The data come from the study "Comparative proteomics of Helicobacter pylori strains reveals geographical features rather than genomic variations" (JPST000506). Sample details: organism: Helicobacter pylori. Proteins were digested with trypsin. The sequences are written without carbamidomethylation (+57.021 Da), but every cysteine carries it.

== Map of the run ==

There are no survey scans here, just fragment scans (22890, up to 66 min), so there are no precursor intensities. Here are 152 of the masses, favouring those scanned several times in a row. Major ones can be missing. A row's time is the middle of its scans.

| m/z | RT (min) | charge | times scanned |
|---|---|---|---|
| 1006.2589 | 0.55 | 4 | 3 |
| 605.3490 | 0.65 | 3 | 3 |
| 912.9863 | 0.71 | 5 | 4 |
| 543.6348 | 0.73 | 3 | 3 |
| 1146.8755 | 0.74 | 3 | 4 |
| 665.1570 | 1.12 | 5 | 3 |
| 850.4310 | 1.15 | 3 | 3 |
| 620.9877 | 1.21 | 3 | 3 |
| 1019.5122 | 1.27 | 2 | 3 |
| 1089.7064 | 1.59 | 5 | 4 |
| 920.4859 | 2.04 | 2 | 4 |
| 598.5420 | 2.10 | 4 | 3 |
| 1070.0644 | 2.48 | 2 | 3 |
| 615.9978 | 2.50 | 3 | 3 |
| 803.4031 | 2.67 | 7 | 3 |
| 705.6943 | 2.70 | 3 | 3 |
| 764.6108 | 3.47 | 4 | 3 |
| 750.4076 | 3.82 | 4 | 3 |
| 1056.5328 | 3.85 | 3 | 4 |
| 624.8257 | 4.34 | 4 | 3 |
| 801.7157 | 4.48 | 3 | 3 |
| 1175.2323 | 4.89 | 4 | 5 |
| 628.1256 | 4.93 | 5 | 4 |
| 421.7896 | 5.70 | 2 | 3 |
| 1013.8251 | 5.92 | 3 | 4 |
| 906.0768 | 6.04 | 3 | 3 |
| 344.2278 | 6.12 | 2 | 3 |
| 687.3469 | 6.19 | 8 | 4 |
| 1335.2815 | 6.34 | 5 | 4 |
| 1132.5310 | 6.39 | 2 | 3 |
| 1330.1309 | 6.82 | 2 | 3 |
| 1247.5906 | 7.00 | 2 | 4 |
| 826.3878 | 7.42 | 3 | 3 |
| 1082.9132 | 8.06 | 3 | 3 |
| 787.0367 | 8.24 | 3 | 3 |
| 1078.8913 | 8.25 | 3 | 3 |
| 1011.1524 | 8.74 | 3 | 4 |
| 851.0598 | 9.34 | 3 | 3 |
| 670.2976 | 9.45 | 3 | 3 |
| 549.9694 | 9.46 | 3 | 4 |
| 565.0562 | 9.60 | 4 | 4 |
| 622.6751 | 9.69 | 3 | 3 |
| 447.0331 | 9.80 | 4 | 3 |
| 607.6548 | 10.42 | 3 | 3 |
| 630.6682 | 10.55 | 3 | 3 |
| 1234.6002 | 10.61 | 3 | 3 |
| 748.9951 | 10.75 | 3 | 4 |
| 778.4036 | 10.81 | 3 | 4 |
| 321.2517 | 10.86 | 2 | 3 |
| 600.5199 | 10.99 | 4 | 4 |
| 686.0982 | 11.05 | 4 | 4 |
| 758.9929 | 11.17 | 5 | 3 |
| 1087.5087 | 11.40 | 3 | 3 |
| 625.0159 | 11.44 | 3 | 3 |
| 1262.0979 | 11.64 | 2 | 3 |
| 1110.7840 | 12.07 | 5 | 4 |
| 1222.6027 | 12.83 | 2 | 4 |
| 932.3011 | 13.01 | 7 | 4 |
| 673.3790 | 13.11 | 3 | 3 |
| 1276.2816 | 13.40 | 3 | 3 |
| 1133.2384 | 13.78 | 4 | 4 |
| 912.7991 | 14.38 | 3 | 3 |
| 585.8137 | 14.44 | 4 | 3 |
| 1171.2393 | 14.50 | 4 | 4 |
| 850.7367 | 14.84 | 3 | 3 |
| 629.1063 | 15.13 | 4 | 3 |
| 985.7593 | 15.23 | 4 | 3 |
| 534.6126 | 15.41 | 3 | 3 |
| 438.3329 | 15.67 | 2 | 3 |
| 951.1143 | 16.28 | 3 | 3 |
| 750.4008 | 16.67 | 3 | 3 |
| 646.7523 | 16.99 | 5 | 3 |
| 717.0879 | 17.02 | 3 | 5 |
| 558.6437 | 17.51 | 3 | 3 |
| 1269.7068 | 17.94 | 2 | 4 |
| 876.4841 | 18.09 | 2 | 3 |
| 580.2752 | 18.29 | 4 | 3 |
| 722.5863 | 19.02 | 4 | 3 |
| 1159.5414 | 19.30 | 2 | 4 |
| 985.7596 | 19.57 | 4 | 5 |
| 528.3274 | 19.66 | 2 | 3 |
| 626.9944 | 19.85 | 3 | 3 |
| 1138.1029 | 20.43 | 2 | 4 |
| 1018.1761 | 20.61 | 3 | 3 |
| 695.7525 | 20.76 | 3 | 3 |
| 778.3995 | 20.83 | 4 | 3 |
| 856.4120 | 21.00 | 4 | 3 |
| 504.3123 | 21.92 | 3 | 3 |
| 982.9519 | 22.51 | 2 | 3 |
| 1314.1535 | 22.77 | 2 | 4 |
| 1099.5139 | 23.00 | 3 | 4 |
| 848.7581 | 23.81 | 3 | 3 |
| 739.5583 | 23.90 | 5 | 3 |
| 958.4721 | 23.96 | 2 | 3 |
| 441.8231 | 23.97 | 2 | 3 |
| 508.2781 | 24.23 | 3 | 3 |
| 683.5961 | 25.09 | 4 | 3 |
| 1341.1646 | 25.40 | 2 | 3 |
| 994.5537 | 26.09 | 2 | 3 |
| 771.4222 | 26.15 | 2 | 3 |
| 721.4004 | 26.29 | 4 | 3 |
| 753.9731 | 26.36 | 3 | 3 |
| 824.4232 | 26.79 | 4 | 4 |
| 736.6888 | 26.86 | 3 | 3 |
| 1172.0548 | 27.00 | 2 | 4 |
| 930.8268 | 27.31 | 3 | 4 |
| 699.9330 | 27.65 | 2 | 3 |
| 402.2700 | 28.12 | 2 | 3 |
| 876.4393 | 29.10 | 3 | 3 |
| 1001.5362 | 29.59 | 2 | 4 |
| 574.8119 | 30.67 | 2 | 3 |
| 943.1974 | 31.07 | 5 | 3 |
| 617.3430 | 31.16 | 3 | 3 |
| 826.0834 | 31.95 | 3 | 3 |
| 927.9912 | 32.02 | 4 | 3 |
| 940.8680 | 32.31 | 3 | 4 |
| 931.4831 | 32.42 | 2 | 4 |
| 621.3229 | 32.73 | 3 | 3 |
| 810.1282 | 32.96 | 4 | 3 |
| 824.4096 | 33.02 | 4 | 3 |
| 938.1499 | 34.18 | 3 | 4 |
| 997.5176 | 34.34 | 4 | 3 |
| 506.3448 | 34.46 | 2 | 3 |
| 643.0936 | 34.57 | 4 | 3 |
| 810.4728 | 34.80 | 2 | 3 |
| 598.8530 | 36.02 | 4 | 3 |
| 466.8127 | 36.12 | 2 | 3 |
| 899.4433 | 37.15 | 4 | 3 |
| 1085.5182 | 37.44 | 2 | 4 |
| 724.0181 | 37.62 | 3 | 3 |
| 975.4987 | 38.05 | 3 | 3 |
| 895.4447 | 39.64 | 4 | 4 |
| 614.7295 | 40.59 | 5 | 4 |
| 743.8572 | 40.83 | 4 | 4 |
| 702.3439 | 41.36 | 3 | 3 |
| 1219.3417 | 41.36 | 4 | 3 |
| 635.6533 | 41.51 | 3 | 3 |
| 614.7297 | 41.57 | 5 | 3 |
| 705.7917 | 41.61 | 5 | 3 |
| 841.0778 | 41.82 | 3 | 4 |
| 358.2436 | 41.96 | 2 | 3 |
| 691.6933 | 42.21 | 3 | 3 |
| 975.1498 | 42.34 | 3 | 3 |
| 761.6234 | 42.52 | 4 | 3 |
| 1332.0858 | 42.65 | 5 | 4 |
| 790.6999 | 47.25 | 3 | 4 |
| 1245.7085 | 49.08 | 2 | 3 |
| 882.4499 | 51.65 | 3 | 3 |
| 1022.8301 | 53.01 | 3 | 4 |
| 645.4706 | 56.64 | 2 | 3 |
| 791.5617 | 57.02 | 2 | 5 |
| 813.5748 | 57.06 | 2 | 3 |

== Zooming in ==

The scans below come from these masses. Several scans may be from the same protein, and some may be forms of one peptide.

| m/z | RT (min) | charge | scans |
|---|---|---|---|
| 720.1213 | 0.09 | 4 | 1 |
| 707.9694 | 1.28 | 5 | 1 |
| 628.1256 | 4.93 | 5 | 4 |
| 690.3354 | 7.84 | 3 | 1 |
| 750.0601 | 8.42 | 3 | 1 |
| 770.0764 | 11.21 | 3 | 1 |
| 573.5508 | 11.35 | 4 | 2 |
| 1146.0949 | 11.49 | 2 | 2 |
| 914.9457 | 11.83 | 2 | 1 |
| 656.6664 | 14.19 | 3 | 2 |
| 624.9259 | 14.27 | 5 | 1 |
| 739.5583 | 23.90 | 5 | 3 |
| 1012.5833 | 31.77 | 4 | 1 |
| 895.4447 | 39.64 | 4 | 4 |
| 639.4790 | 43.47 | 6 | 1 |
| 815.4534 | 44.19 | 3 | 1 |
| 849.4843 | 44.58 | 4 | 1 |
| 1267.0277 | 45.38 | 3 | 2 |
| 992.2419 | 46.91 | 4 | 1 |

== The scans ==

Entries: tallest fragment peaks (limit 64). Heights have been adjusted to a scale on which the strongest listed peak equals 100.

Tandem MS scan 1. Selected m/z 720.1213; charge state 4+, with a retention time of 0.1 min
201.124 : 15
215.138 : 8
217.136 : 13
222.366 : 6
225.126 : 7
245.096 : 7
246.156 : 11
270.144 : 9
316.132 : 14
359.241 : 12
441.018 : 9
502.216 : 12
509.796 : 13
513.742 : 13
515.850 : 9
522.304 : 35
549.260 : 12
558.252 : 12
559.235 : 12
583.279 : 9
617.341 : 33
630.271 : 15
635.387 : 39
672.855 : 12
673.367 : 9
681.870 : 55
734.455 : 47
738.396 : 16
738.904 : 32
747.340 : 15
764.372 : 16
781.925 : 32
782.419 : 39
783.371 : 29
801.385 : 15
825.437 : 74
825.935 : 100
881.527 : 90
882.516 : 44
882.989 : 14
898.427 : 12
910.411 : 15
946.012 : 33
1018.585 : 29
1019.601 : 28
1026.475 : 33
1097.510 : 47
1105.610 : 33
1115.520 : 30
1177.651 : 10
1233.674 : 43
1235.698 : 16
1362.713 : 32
Proposed peptide: EDLKPM(ox)AWGALSSLEGASHFVIYLAR (0.60); else EDLKPM(ox)AWGAISSLEGASHFVIYLAR (0.35)
These differ only by I and L, which have the same mass.
Source protein: NADPH flavin oxidoreductase (frxA, V5SJG5)
Labelled peaks (top candidate): 246.156 = y2, 359.241 = y3, 522.304 = y4, 635.387 = y5, 734.455 = y6, 881.527 = y7, 1018.585 = y8, 509.796 = y8 2+, 1105.610 = y9, 1233.674 = y11, 617.341 = y11 2+, 1362.713 = y12, 681.870 = y12 2+, 738.396 = y13 2+, 781.925 = y14 2+, 825.437 = y15 2+, 946.012 = y18 2+, 801.385 = b7, 1115.520 = b10, 672.855 = y12-H2O 2+, 783.371 = b7-H2O, 1026.475 = b9-H2O, 513.742 = b9-H2O 2+, 1097.510 = b10-H2O, 549.260 = b10-H2O 2+, 201.124 = int LS, 245.096 = int PM(ox), 316.132 = int PM(ox)A, 502.216 = int PM(ox)AW, 559.235 = int PM(ox)AWG, 630.271 = int PM(ox)AWGA, 825.935 = y15 2+ M+1

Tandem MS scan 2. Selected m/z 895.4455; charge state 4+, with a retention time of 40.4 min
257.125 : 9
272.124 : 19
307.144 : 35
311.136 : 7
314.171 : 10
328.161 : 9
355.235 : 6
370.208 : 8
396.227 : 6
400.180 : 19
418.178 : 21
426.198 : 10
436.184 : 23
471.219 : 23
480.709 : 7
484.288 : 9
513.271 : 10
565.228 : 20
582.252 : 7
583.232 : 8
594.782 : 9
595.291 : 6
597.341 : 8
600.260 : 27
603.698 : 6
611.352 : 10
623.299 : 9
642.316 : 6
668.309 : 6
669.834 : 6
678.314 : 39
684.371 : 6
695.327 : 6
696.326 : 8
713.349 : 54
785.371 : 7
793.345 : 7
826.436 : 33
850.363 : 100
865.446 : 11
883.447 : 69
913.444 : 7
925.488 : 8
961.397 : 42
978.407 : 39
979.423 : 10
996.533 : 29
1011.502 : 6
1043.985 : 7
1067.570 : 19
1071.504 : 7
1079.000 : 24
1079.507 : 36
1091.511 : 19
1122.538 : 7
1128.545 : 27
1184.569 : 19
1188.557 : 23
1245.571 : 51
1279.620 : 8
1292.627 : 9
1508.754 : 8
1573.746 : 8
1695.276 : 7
Proposed peptide: AEAQAEILGLAQQVANNFHSIQGPIQGDLEECK (0.99)
Source protein: SabA family sialic acid-binding adhesin (RGC63_07145, A0AAW9KWM8)
Labelled peaks: 307.144 = y2, 436.184 = y3, 565.228 = y4, 678.314 = y5, 793.345 = y6, 850.363 = y7, 978.407 = y8, 1091.511 = y9, 1188.557 = y10, 594.782 = y10 2+, 1245.571 = y11, 623.299 = y11 2+, 1573.746 = y14, 1079.000 = y19 2+, 1128.545 = y20 2+, 272.124 = b3, 400.180 = b4, 471.219 = b5, 600.260 = b6, 713.349 = b7, 826.436 = b8, 883.447 = b9, 996.533 = b10, 1067.570 = b11, 418.178 = y3-H2O, 961.397 = y8-NH3, 480.709 = y8-H2O 2+, 582.252 = b6-H2O, 583.232 = b6-NH3, 695.327 = b7-H2O, 696.326 = b7-NH3, 865.446 = b9-H2O, 257.125 = int QQ, 314.171 = int AEI, 328.161 = int AQQ, 355.235 = int LGLA, 370.208 = int GLAQ, 396.227 = int IQGP, 1079.507 = y19 2+ M+1

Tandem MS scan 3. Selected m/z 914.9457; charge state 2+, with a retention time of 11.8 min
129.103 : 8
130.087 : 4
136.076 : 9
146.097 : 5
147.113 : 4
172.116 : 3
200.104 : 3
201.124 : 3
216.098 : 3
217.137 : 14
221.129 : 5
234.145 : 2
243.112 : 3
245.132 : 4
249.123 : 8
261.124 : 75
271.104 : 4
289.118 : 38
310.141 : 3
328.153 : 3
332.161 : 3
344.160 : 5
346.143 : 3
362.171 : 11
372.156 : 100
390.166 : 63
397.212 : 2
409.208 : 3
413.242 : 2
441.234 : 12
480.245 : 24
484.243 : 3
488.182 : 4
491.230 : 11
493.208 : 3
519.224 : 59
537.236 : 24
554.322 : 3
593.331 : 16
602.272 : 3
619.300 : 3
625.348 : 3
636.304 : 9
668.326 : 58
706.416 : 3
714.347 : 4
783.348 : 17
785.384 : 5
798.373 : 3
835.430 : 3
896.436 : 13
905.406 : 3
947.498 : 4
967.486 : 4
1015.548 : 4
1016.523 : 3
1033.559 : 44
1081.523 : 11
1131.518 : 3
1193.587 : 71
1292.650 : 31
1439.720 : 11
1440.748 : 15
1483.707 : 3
Proposed peptide: none found

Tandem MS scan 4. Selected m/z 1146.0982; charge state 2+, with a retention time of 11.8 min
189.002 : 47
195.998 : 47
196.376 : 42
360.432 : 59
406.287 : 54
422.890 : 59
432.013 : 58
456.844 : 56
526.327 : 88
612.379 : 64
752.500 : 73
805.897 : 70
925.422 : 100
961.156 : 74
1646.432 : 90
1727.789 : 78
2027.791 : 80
Proposed peptide: EVILALLEATQNAPFMATCAK (0.60); else anything else (0.40)
Source protein: a variant or close relative of 3-deoxy-manno-octulosonate cytidylyltransferase (kdsB, O25016), if the peptide is right
Labelled peaks: 925.422 = y8, 526.327 = b5, 752.500 = b7

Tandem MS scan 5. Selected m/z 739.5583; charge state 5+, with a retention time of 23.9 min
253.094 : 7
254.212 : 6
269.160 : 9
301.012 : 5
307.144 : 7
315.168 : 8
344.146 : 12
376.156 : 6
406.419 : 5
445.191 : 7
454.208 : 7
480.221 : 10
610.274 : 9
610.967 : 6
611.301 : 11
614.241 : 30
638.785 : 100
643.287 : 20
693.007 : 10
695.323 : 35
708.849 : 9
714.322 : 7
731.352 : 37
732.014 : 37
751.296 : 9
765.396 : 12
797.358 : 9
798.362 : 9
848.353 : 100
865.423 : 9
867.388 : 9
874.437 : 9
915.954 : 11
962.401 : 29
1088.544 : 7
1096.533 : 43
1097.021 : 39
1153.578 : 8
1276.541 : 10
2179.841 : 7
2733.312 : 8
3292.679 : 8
Proposed peptide: HDNLYATLTLHHISMTLDDLLGGSLNPHCFCK (0.99)
Source protein: Dihydroorotase (pyrC, P56465)
Labelled peaks: 307.144 = y2, 454.208 = y3, 614.241 = y4, 751.296 = y5, 376.156 = y5 2+, 848.353 = y6, 962.401 = y7, 610.274 = y10 2+, 1276.541 = y11, 638.785 = y11 2+, 695.323 = y12 2+, 253.094 = b2, 480.221 = b4, 643.287 = b5, 714.322 = b6, 708.849 = b12 2+, 765.396 = b13 2+, 874.437 = b15 2+, 693.007 = b18 3+, 1096.533 = b19 2+, 731.352 = b19 3+, 797.358 = b7-H2O, 865.423 = b15-H2O 2+, 915.954 = b16-H2O 2+, 315.168 = int SLN, 344.146 = int LDD, 445.191 = int TLDD

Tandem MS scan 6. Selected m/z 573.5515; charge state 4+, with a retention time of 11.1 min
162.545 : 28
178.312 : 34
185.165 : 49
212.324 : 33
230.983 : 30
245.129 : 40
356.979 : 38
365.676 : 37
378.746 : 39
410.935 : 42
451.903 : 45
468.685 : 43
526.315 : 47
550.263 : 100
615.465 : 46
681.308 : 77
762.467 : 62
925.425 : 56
Proposed peptide: EVILALLEATQNAPFMATCAK (0.60); else anything else (0.40)
Source protein: a variant or close relative of 3-deoxy-manno-octulosonate cytidylyltransferase (kdsB, O25016), if the peptide is right
Labelled peaks: 550.263 = y5, 681.308 = y6, 925.425 = y8, 526.315 = b5

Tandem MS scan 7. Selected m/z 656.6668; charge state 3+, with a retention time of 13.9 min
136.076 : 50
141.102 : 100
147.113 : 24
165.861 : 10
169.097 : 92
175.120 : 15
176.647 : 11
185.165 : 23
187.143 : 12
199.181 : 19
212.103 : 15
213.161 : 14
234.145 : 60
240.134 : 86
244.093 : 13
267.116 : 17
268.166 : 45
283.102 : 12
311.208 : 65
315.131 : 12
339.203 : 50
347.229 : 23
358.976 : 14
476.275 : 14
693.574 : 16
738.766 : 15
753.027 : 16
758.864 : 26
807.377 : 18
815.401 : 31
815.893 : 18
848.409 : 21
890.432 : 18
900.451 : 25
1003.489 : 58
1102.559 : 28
Proposed peptide: no peptide assigned

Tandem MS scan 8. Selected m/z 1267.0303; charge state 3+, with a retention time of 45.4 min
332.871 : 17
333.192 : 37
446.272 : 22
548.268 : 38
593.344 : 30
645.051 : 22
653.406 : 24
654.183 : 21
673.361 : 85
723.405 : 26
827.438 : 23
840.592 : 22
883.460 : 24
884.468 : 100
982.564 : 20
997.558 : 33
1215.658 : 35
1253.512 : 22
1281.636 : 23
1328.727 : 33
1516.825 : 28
Proposed peptide: LLNALQSLEFTDLGYYLVGLFVIAFLGSFFLWK as its M+1 isotope (0.90)
Source protein: Nickel/cobalt efflux system (HG562_02085, A0A1Q2QDZ8)
Labelled peaks: 333.192 = y2, 446.272 = y3, 593.344 = y4, 827.438 = y6, 884.468 = y7, 997.558 = y8, 1215.658 = y10, 1328.727 = y11, 653.406 = b6, 982.564 = b9, 723.405 = b7-NH3

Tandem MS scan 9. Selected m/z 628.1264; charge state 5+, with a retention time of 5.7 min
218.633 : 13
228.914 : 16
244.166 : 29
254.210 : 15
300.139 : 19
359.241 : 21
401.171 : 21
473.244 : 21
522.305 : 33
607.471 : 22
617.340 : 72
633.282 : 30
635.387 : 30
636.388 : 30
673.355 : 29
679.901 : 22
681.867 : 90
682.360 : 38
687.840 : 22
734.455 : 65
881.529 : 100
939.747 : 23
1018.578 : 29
Proposed peptide: M(ox)KEDLKPMAWGALSSLEGASHFVIYLAR (0.45); else M(ox)KEDLKPMAWGAISSLEGASHFVIYLAR (0.25); else MKEDLKPM(ox)AWGAISSLEGASHFVIYLAR (0.15)
Source protein: NADPH flavin oxidoreductase (frxA, V5SJG5)
Labelled peaks (top candidate): 359.241 = y3, 522.305 = y4, 635.387 = y5, 734.455 = y6, 881.529 = y7, 1018.578 = y8, 617.340 = y11 2+, 681.867 = y12 2+, 633.282 = b5, 687.840 = b12 2+, 673.355 = y12-NH3 2+, 300.139 = int PMA

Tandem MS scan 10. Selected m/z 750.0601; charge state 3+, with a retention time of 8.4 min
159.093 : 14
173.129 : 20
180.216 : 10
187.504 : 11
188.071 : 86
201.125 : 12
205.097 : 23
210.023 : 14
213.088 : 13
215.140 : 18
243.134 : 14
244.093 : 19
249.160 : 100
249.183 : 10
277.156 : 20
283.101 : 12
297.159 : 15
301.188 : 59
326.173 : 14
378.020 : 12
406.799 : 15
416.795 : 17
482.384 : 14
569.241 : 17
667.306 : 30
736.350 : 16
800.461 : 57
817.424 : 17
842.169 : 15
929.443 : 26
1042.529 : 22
Proposed peptide: unassigned

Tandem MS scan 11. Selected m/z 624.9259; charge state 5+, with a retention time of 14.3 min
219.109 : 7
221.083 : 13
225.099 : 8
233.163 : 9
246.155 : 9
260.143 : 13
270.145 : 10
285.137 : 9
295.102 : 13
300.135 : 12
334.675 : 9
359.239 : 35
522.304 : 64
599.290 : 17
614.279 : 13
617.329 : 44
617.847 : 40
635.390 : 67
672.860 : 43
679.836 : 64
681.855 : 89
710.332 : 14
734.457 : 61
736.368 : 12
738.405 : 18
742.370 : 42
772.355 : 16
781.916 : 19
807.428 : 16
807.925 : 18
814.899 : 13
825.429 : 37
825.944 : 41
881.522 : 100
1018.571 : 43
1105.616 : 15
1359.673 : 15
Proposed peptide: MKEDLKPMAWGALSSLEGASHFVIYLAR (0.60); else MKEDLKPMAWGAISSLEGASHFVIYLAR (0.35)
These differ only by I and L, which have the same mass.
Source protein: NADPH flavin oxidoreductase (frxA, V5SJG5)
Labelled peaks (top candidate): 246.155 = y2, 359.239 = y3, 522.304 = y4, 635.390 = y5, 734.457 = y6, 881.522 = y7, 1018.571 = y8, 1105.616 = y9, 617.329 = y11 2+, 681.855 = y12 2+, 738.405 = y13 2+, 781.916 = y14 2+, 825.429 = y15 2+, 260.143 = b2, 679.836 = b12 2+, 736.368 = b13 2+, 672.860 = y12-H2O 2+, 599.290 = b5-H2O, 814.899 = b15-NH3 2+, 225.099 = int SH, 300.135 = int PMA

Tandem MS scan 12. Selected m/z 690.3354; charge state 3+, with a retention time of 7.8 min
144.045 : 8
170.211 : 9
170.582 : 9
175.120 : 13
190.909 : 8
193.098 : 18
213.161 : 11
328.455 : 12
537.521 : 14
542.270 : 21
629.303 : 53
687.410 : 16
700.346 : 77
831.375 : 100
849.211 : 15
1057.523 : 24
Proposed peptide: GYLNTAEFGVSVMASFGYR (0.90)
Source protein: NADPH flavin oxidoreductase (frxA, V5SJG5)
Labelled peaks: 175.120 = y1, 542.270 = y4, 629.303 = y5, 700.346 = y6, 831.375 = y7, 193.098 = a2

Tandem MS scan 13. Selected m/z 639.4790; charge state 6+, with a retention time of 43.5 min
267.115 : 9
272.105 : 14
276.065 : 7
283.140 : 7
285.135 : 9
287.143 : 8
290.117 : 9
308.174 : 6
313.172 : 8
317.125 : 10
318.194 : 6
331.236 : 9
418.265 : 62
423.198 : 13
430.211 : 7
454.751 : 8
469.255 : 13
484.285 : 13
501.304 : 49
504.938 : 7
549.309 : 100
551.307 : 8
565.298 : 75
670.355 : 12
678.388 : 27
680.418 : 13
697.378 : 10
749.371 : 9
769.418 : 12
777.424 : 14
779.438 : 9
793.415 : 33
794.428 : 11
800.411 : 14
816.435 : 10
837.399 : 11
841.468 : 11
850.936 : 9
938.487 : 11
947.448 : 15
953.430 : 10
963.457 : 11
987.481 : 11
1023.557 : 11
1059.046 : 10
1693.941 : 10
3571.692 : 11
Proposed peptide: SLMNMALLFHDHVVHFYTLHGLDWCDIM(ox)SALK as its M+1 isotope (0.45); else SLMN(deam)MALLFHDHVVHFYTLHGLDWCDIM(ox)SALK (0.10); else anything else (0.45)
A deamidated peptide is hard to tell from a heavier isotope of the unmodified one.
Source protein: Nickel-dependent hydrogenase large subunit (F7218_07490, A0A7K1P1Y1), if the peptide is right
Labelled peaks (top candidate): 331.236 = y3, 418.265 = y4, 565.298 = y5, 678.388 = y6, 793.415 = y7, 953.430 = y8, 3571.692 = b30, 501.304 = y5-CH4SO, 308.174 = int LHG, 423.198 = int HGLD, 430.211 = int NMAL

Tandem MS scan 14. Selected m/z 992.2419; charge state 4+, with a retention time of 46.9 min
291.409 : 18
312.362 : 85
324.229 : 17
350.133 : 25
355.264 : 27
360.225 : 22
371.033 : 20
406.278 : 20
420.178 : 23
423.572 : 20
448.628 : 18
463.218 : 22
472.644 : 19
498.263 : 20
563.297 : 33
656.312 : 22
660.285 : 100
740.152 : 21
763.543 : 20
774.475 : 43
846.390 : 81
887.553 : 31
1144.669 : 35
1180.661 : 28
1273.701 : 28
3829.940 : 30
Proposed peptide: no confident match

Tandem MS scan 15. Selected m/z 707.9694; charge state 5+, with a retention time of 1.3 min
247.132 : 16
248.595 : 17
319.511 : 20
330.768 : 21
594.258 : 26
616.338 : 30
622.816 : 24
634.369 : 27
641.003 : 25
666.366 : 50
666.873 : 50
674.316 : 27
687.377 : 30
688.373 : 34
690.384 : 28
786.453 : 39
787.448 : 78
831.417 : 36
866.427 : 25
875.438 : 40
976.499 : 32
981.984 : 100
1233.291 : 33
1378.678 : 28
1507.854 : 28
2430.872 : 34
Proposed peptide: DSVALDHFLIEHGINSVDIEGIGKNDLM(ox)NLLK (0.60); else anything else (0.40)
Source protein: DNA gyrase subunit B (gyrB, P55992), if the peptide is right
Labelled peaks: 634.369 = y5, 976.499 = y8, 666.366 = y12 2+, 787.448 = y14 2+, 831.417 = b15 2+, 981.984 = b18 2+, 866.427 = b16-NH3 2+, 666.873 = y12 2+ M+1

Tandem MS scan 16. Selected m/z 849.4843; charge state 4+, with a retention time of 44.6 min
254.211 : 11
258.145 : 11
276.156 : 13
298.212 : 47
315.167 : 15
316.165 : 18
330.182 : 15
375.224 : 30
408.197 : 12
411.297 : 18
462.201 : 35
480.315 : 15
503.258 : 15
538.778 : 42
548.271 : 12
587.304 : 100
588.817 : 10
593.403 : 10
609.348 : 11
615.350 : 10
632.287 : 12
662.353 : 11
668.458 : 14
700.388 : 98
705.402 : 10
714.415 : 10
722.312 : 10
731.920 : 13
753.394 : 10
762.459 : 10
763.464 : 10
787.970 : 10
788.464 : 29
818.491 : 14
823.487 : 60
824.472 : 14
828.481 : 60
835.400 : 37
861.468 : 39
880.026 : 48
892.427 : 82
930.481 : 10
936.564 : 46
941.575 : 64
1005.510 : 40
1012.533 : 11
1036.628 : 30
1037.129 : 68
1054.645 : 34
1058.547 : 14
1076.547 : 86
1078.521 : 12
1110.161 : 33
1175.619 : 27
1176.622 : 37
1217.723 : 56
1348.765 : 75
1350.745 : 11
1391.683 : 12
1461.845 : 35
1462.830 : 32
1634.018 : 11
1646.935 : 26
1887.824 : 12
Proposed peptide: SVQM(ox)PYLGLAVFSLLLALIMYLLKLPDVEK as its M+1 isotope (0.90)
Source protein: Putative glucose/galactose transporter (gluP, O25788)
Labelled peaks: 276.156 = y2, 375.224 = y3, 587.304 = y5, 700.388 = y6, 828.481 = y7, 941.575 = y8, 1054.645 = y9, 1217.723 = y10, 1348.765 = y11, 1461.845 = y12, 787.970 = y13 2+, 823.487 = y14 2+, 880.026 = y15 2+, 936.564 = y16 2+, 1036.628 = y18 2+, 1110.161 = y19 2+, 315.167 = b3, 462.201 = b4, 722.312 = b6, 835.400 = b7, 892.427 = b8, 1005.510 = b9, 1076.547 = b10, 1175.619 = b11, 258.145 = y2-H2O, 1058.547 = b10-H2O, 298.212 = int LLA, 408.197 = int IMY, 411.297 = int LLLA, 615.350 = int PYLGLA, 1037.129 = y18 2+ M+1, 1176.622 = b11 M+1

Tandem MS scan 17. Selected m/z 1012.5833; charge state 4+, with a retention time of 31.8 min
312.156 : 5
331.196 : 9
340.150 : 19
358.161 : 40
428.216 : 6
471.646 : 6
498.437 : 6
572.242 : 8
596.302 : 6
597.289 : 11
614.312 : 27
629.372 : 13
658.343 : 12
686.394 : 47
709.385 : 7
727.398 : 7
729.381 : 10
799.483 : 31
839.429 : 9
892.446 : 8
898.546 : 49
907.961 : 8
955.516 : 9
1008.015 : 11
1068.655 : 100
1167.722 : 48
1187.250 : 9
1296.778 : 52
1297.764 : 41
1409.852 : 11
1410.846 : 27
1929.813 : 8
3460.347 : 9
Proposed peptide: none found

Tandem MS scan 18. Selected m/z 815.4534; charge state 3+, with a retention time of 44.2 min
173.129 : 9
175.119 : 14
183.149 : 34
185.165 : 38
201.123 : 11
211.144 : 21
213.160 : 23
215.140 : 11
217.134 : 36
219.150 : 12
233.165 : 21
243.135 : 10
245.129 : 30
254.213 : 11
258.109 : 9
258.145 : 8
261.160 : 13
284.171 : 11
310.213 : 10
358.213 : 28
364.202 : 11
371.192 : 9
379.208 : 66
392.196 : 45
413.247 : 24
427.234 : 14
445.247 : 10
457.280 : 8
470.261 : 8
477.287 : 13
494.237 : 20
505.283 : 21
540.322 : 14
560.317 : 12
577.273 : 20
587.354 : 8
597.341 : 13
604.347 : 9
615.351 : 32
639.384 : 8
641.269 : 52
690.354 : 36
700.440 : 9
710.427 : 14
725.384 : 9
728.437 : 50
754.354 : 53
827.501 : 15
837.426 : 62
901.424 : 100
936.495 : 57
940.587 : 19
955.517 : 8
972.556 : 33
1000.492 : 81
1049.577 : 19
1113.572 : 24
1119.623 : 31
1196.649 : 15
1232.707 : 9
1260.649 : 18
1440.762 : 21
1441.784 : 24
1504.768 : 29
Proposed peptide: VLPIFSIGIPFFIVFLM(ox)DGFR (0.50); else VLPLFSIGIPFFIVFLM(ox)DGFR (0.50)
These differ only by I and L, which have the same mass.
Source protein: L-lactate permease (BB432_06610, A0AAX0RJG7)
Labelled peaks (top candidate): 175.119 = y1, 379.208 = y3, 494.237 = y4, 641.269 = y5, 754.354 = y6, 901.424 = y7, 1000.492 = y8, 1113.572 = y9, 1260.649 = y10, 1504.768 = y12, 213.160 = b2, 310.213 = b3, 827.501 = b8, 940.587 = b9, 577.273 = y5-CH4SO, 690.354 = y6-CH4SO, 837.426 = y7-CH4SO, 936.495 = y8-CH4SO, 1049.577 = y9-CH4SO, 1196.649 = y10-CH4SO, 1440.762 = y12-CH4SO, 639.384 = b6-H2O, 185.165 = a2, 258.145 = int SIG, 358.213 = int PIF, 392.196 = int PFF, 445.247 = int PIFS, 505.283 = int IPFF, 604.347 = int PFFIV, 615.351 = int PIFSIG

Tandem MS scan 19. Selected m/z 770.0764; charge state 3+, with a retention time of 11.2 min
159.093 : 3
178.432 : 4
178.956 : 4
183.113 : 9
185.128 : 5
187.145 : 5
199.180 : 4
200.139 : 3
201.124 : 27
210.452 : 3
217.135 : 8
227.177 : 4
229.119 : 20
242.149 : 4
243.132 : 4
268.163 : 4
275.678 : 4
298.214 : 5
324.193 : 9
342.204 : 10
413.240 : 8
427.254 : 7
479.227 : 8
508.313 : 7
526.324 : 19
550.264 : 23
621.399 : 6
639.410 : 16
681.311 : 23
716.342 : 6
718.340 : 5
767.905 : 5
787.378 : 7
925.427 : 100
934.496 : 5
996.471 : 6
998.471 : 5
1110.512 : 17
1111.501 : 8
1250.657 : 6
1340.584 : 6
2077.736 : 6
Proposed peptide: EVILALLEATKNAPFM(ox)ATCAK as its M+1 isotope (0.80); else EVILALLEATKNAP(ox)FMATCAK as its M+1 isotope (0.05); else anything else (0.15)
The fragments leave the site open.
Source protein: 3-deoxy-manno-octulosonate cytidylyltransferase (kdsB, O25016)
Labelled peaks (top candidate): 479.227 = y4, 550.264 = y5, 229.119 = b2, 342.204 = b3, 526.324 = b5, 639.410 = b6, 200.139 = y2-H2O, 324.193 = b3-H2O, 508.313 = b5-H2O, 621.399 = b6-H2O, 201.124 = a2, 298.214 = int ILA, 427.254 = int ALLE

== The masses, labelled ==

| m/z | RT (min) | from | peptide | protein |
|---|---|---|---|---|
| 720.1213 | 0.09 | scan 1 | EDLKPM(ox)AWGALSSLEGASHFVIYLAR (I or L uncertain) | frxA |
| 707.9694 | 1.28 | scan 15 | DSVALDHFLIEHGINSVDIEGIGKNDLM(ox)NLLK (uncertain) | gyrB, if the peptide is right |
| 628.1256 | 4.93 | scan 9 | M(ox)KEDLKPMAWGALSSLEGASHFVIYLAR (site uncertain) | frxA |
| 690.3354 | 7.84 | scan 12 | GYLNTAEFGVSVMASFGYR | frxA |
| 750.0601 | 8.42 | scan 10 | no label | - |
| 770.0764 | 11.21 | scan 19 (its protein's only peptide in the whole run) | EVILALLEATKNAPFM(ox)ATCAK as its M+1 isotope (site uncertain) | kdsB (rests on one peptide) |
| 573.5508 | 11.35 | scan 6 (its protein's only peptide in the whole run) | EVILALLEATQNAPFMATCAK (uncertain) | a variant or close relative of kdsB, if the peptide is right (rests on one peptide) |
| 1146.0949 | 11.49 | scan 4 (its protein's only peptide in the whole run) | EVILALLEATQNAPFMATCAK (uncertain) | a variant or close relative of kdsB, if the peptide is right (rests on one peptide) |
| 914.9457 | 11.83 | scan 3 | no label | - |
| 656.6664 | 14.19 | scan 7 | no label | - |
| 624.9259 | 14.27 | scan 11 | MKEDLKPMAWGALSSLEGASHFVIYLAR (I or L uncertain) | frxA |
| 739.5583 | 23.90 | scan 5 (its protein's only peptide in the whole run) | HDNLYATLTLHHISMTLDDLLGGSLNPHCFCK | pyrC (rests on one peptide) |
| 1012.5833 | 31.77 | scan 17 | no label | - |
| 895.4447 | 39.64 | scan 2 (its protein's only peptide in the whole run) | AEAQAEILGLAQQVANNFHSIQGPIQGDLEECK | SabA family sialic acid-binding adhesin (A0AAW9KWM8) (rests on one peptide) |
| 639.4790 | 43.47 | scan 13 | SLMNMALLFHDHVVHFYTLHGLDWCDIM(ox)SALK as its M+1 isotope (only a guess) | Nickel-dependent hydrogenase large subunit (A0A7K1P1Y1), if the peptide is right |
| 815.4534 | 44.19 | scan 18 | VLPIFSIGIPFFIVFLM(ox)DGFR (I or L uncertain) | L-lactate permease (A0AAX0RJG7) |
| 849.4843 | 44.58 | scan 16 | SVQM(ox)PYLGLAVFSLLLALIMYLLKLPDVEK as its M+1 isotope | gluP |
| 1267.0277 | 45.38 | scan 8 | LLNALQSLEFTDLGYYLVGLFVIAFLGSFFLWK as its M+1 isotope | Nickel/cobalt efflux system (A0A1Q2QDZ8) |
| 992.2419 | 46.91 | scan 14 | no label | - |

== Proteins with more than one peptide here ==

- Scans 1, 9, 11 and 12: 3 peptides of NADPH flavin oxidoreductase (frxA, V5SJG5). These scans cover residues 59-86 and 179-197 of its 217 residues.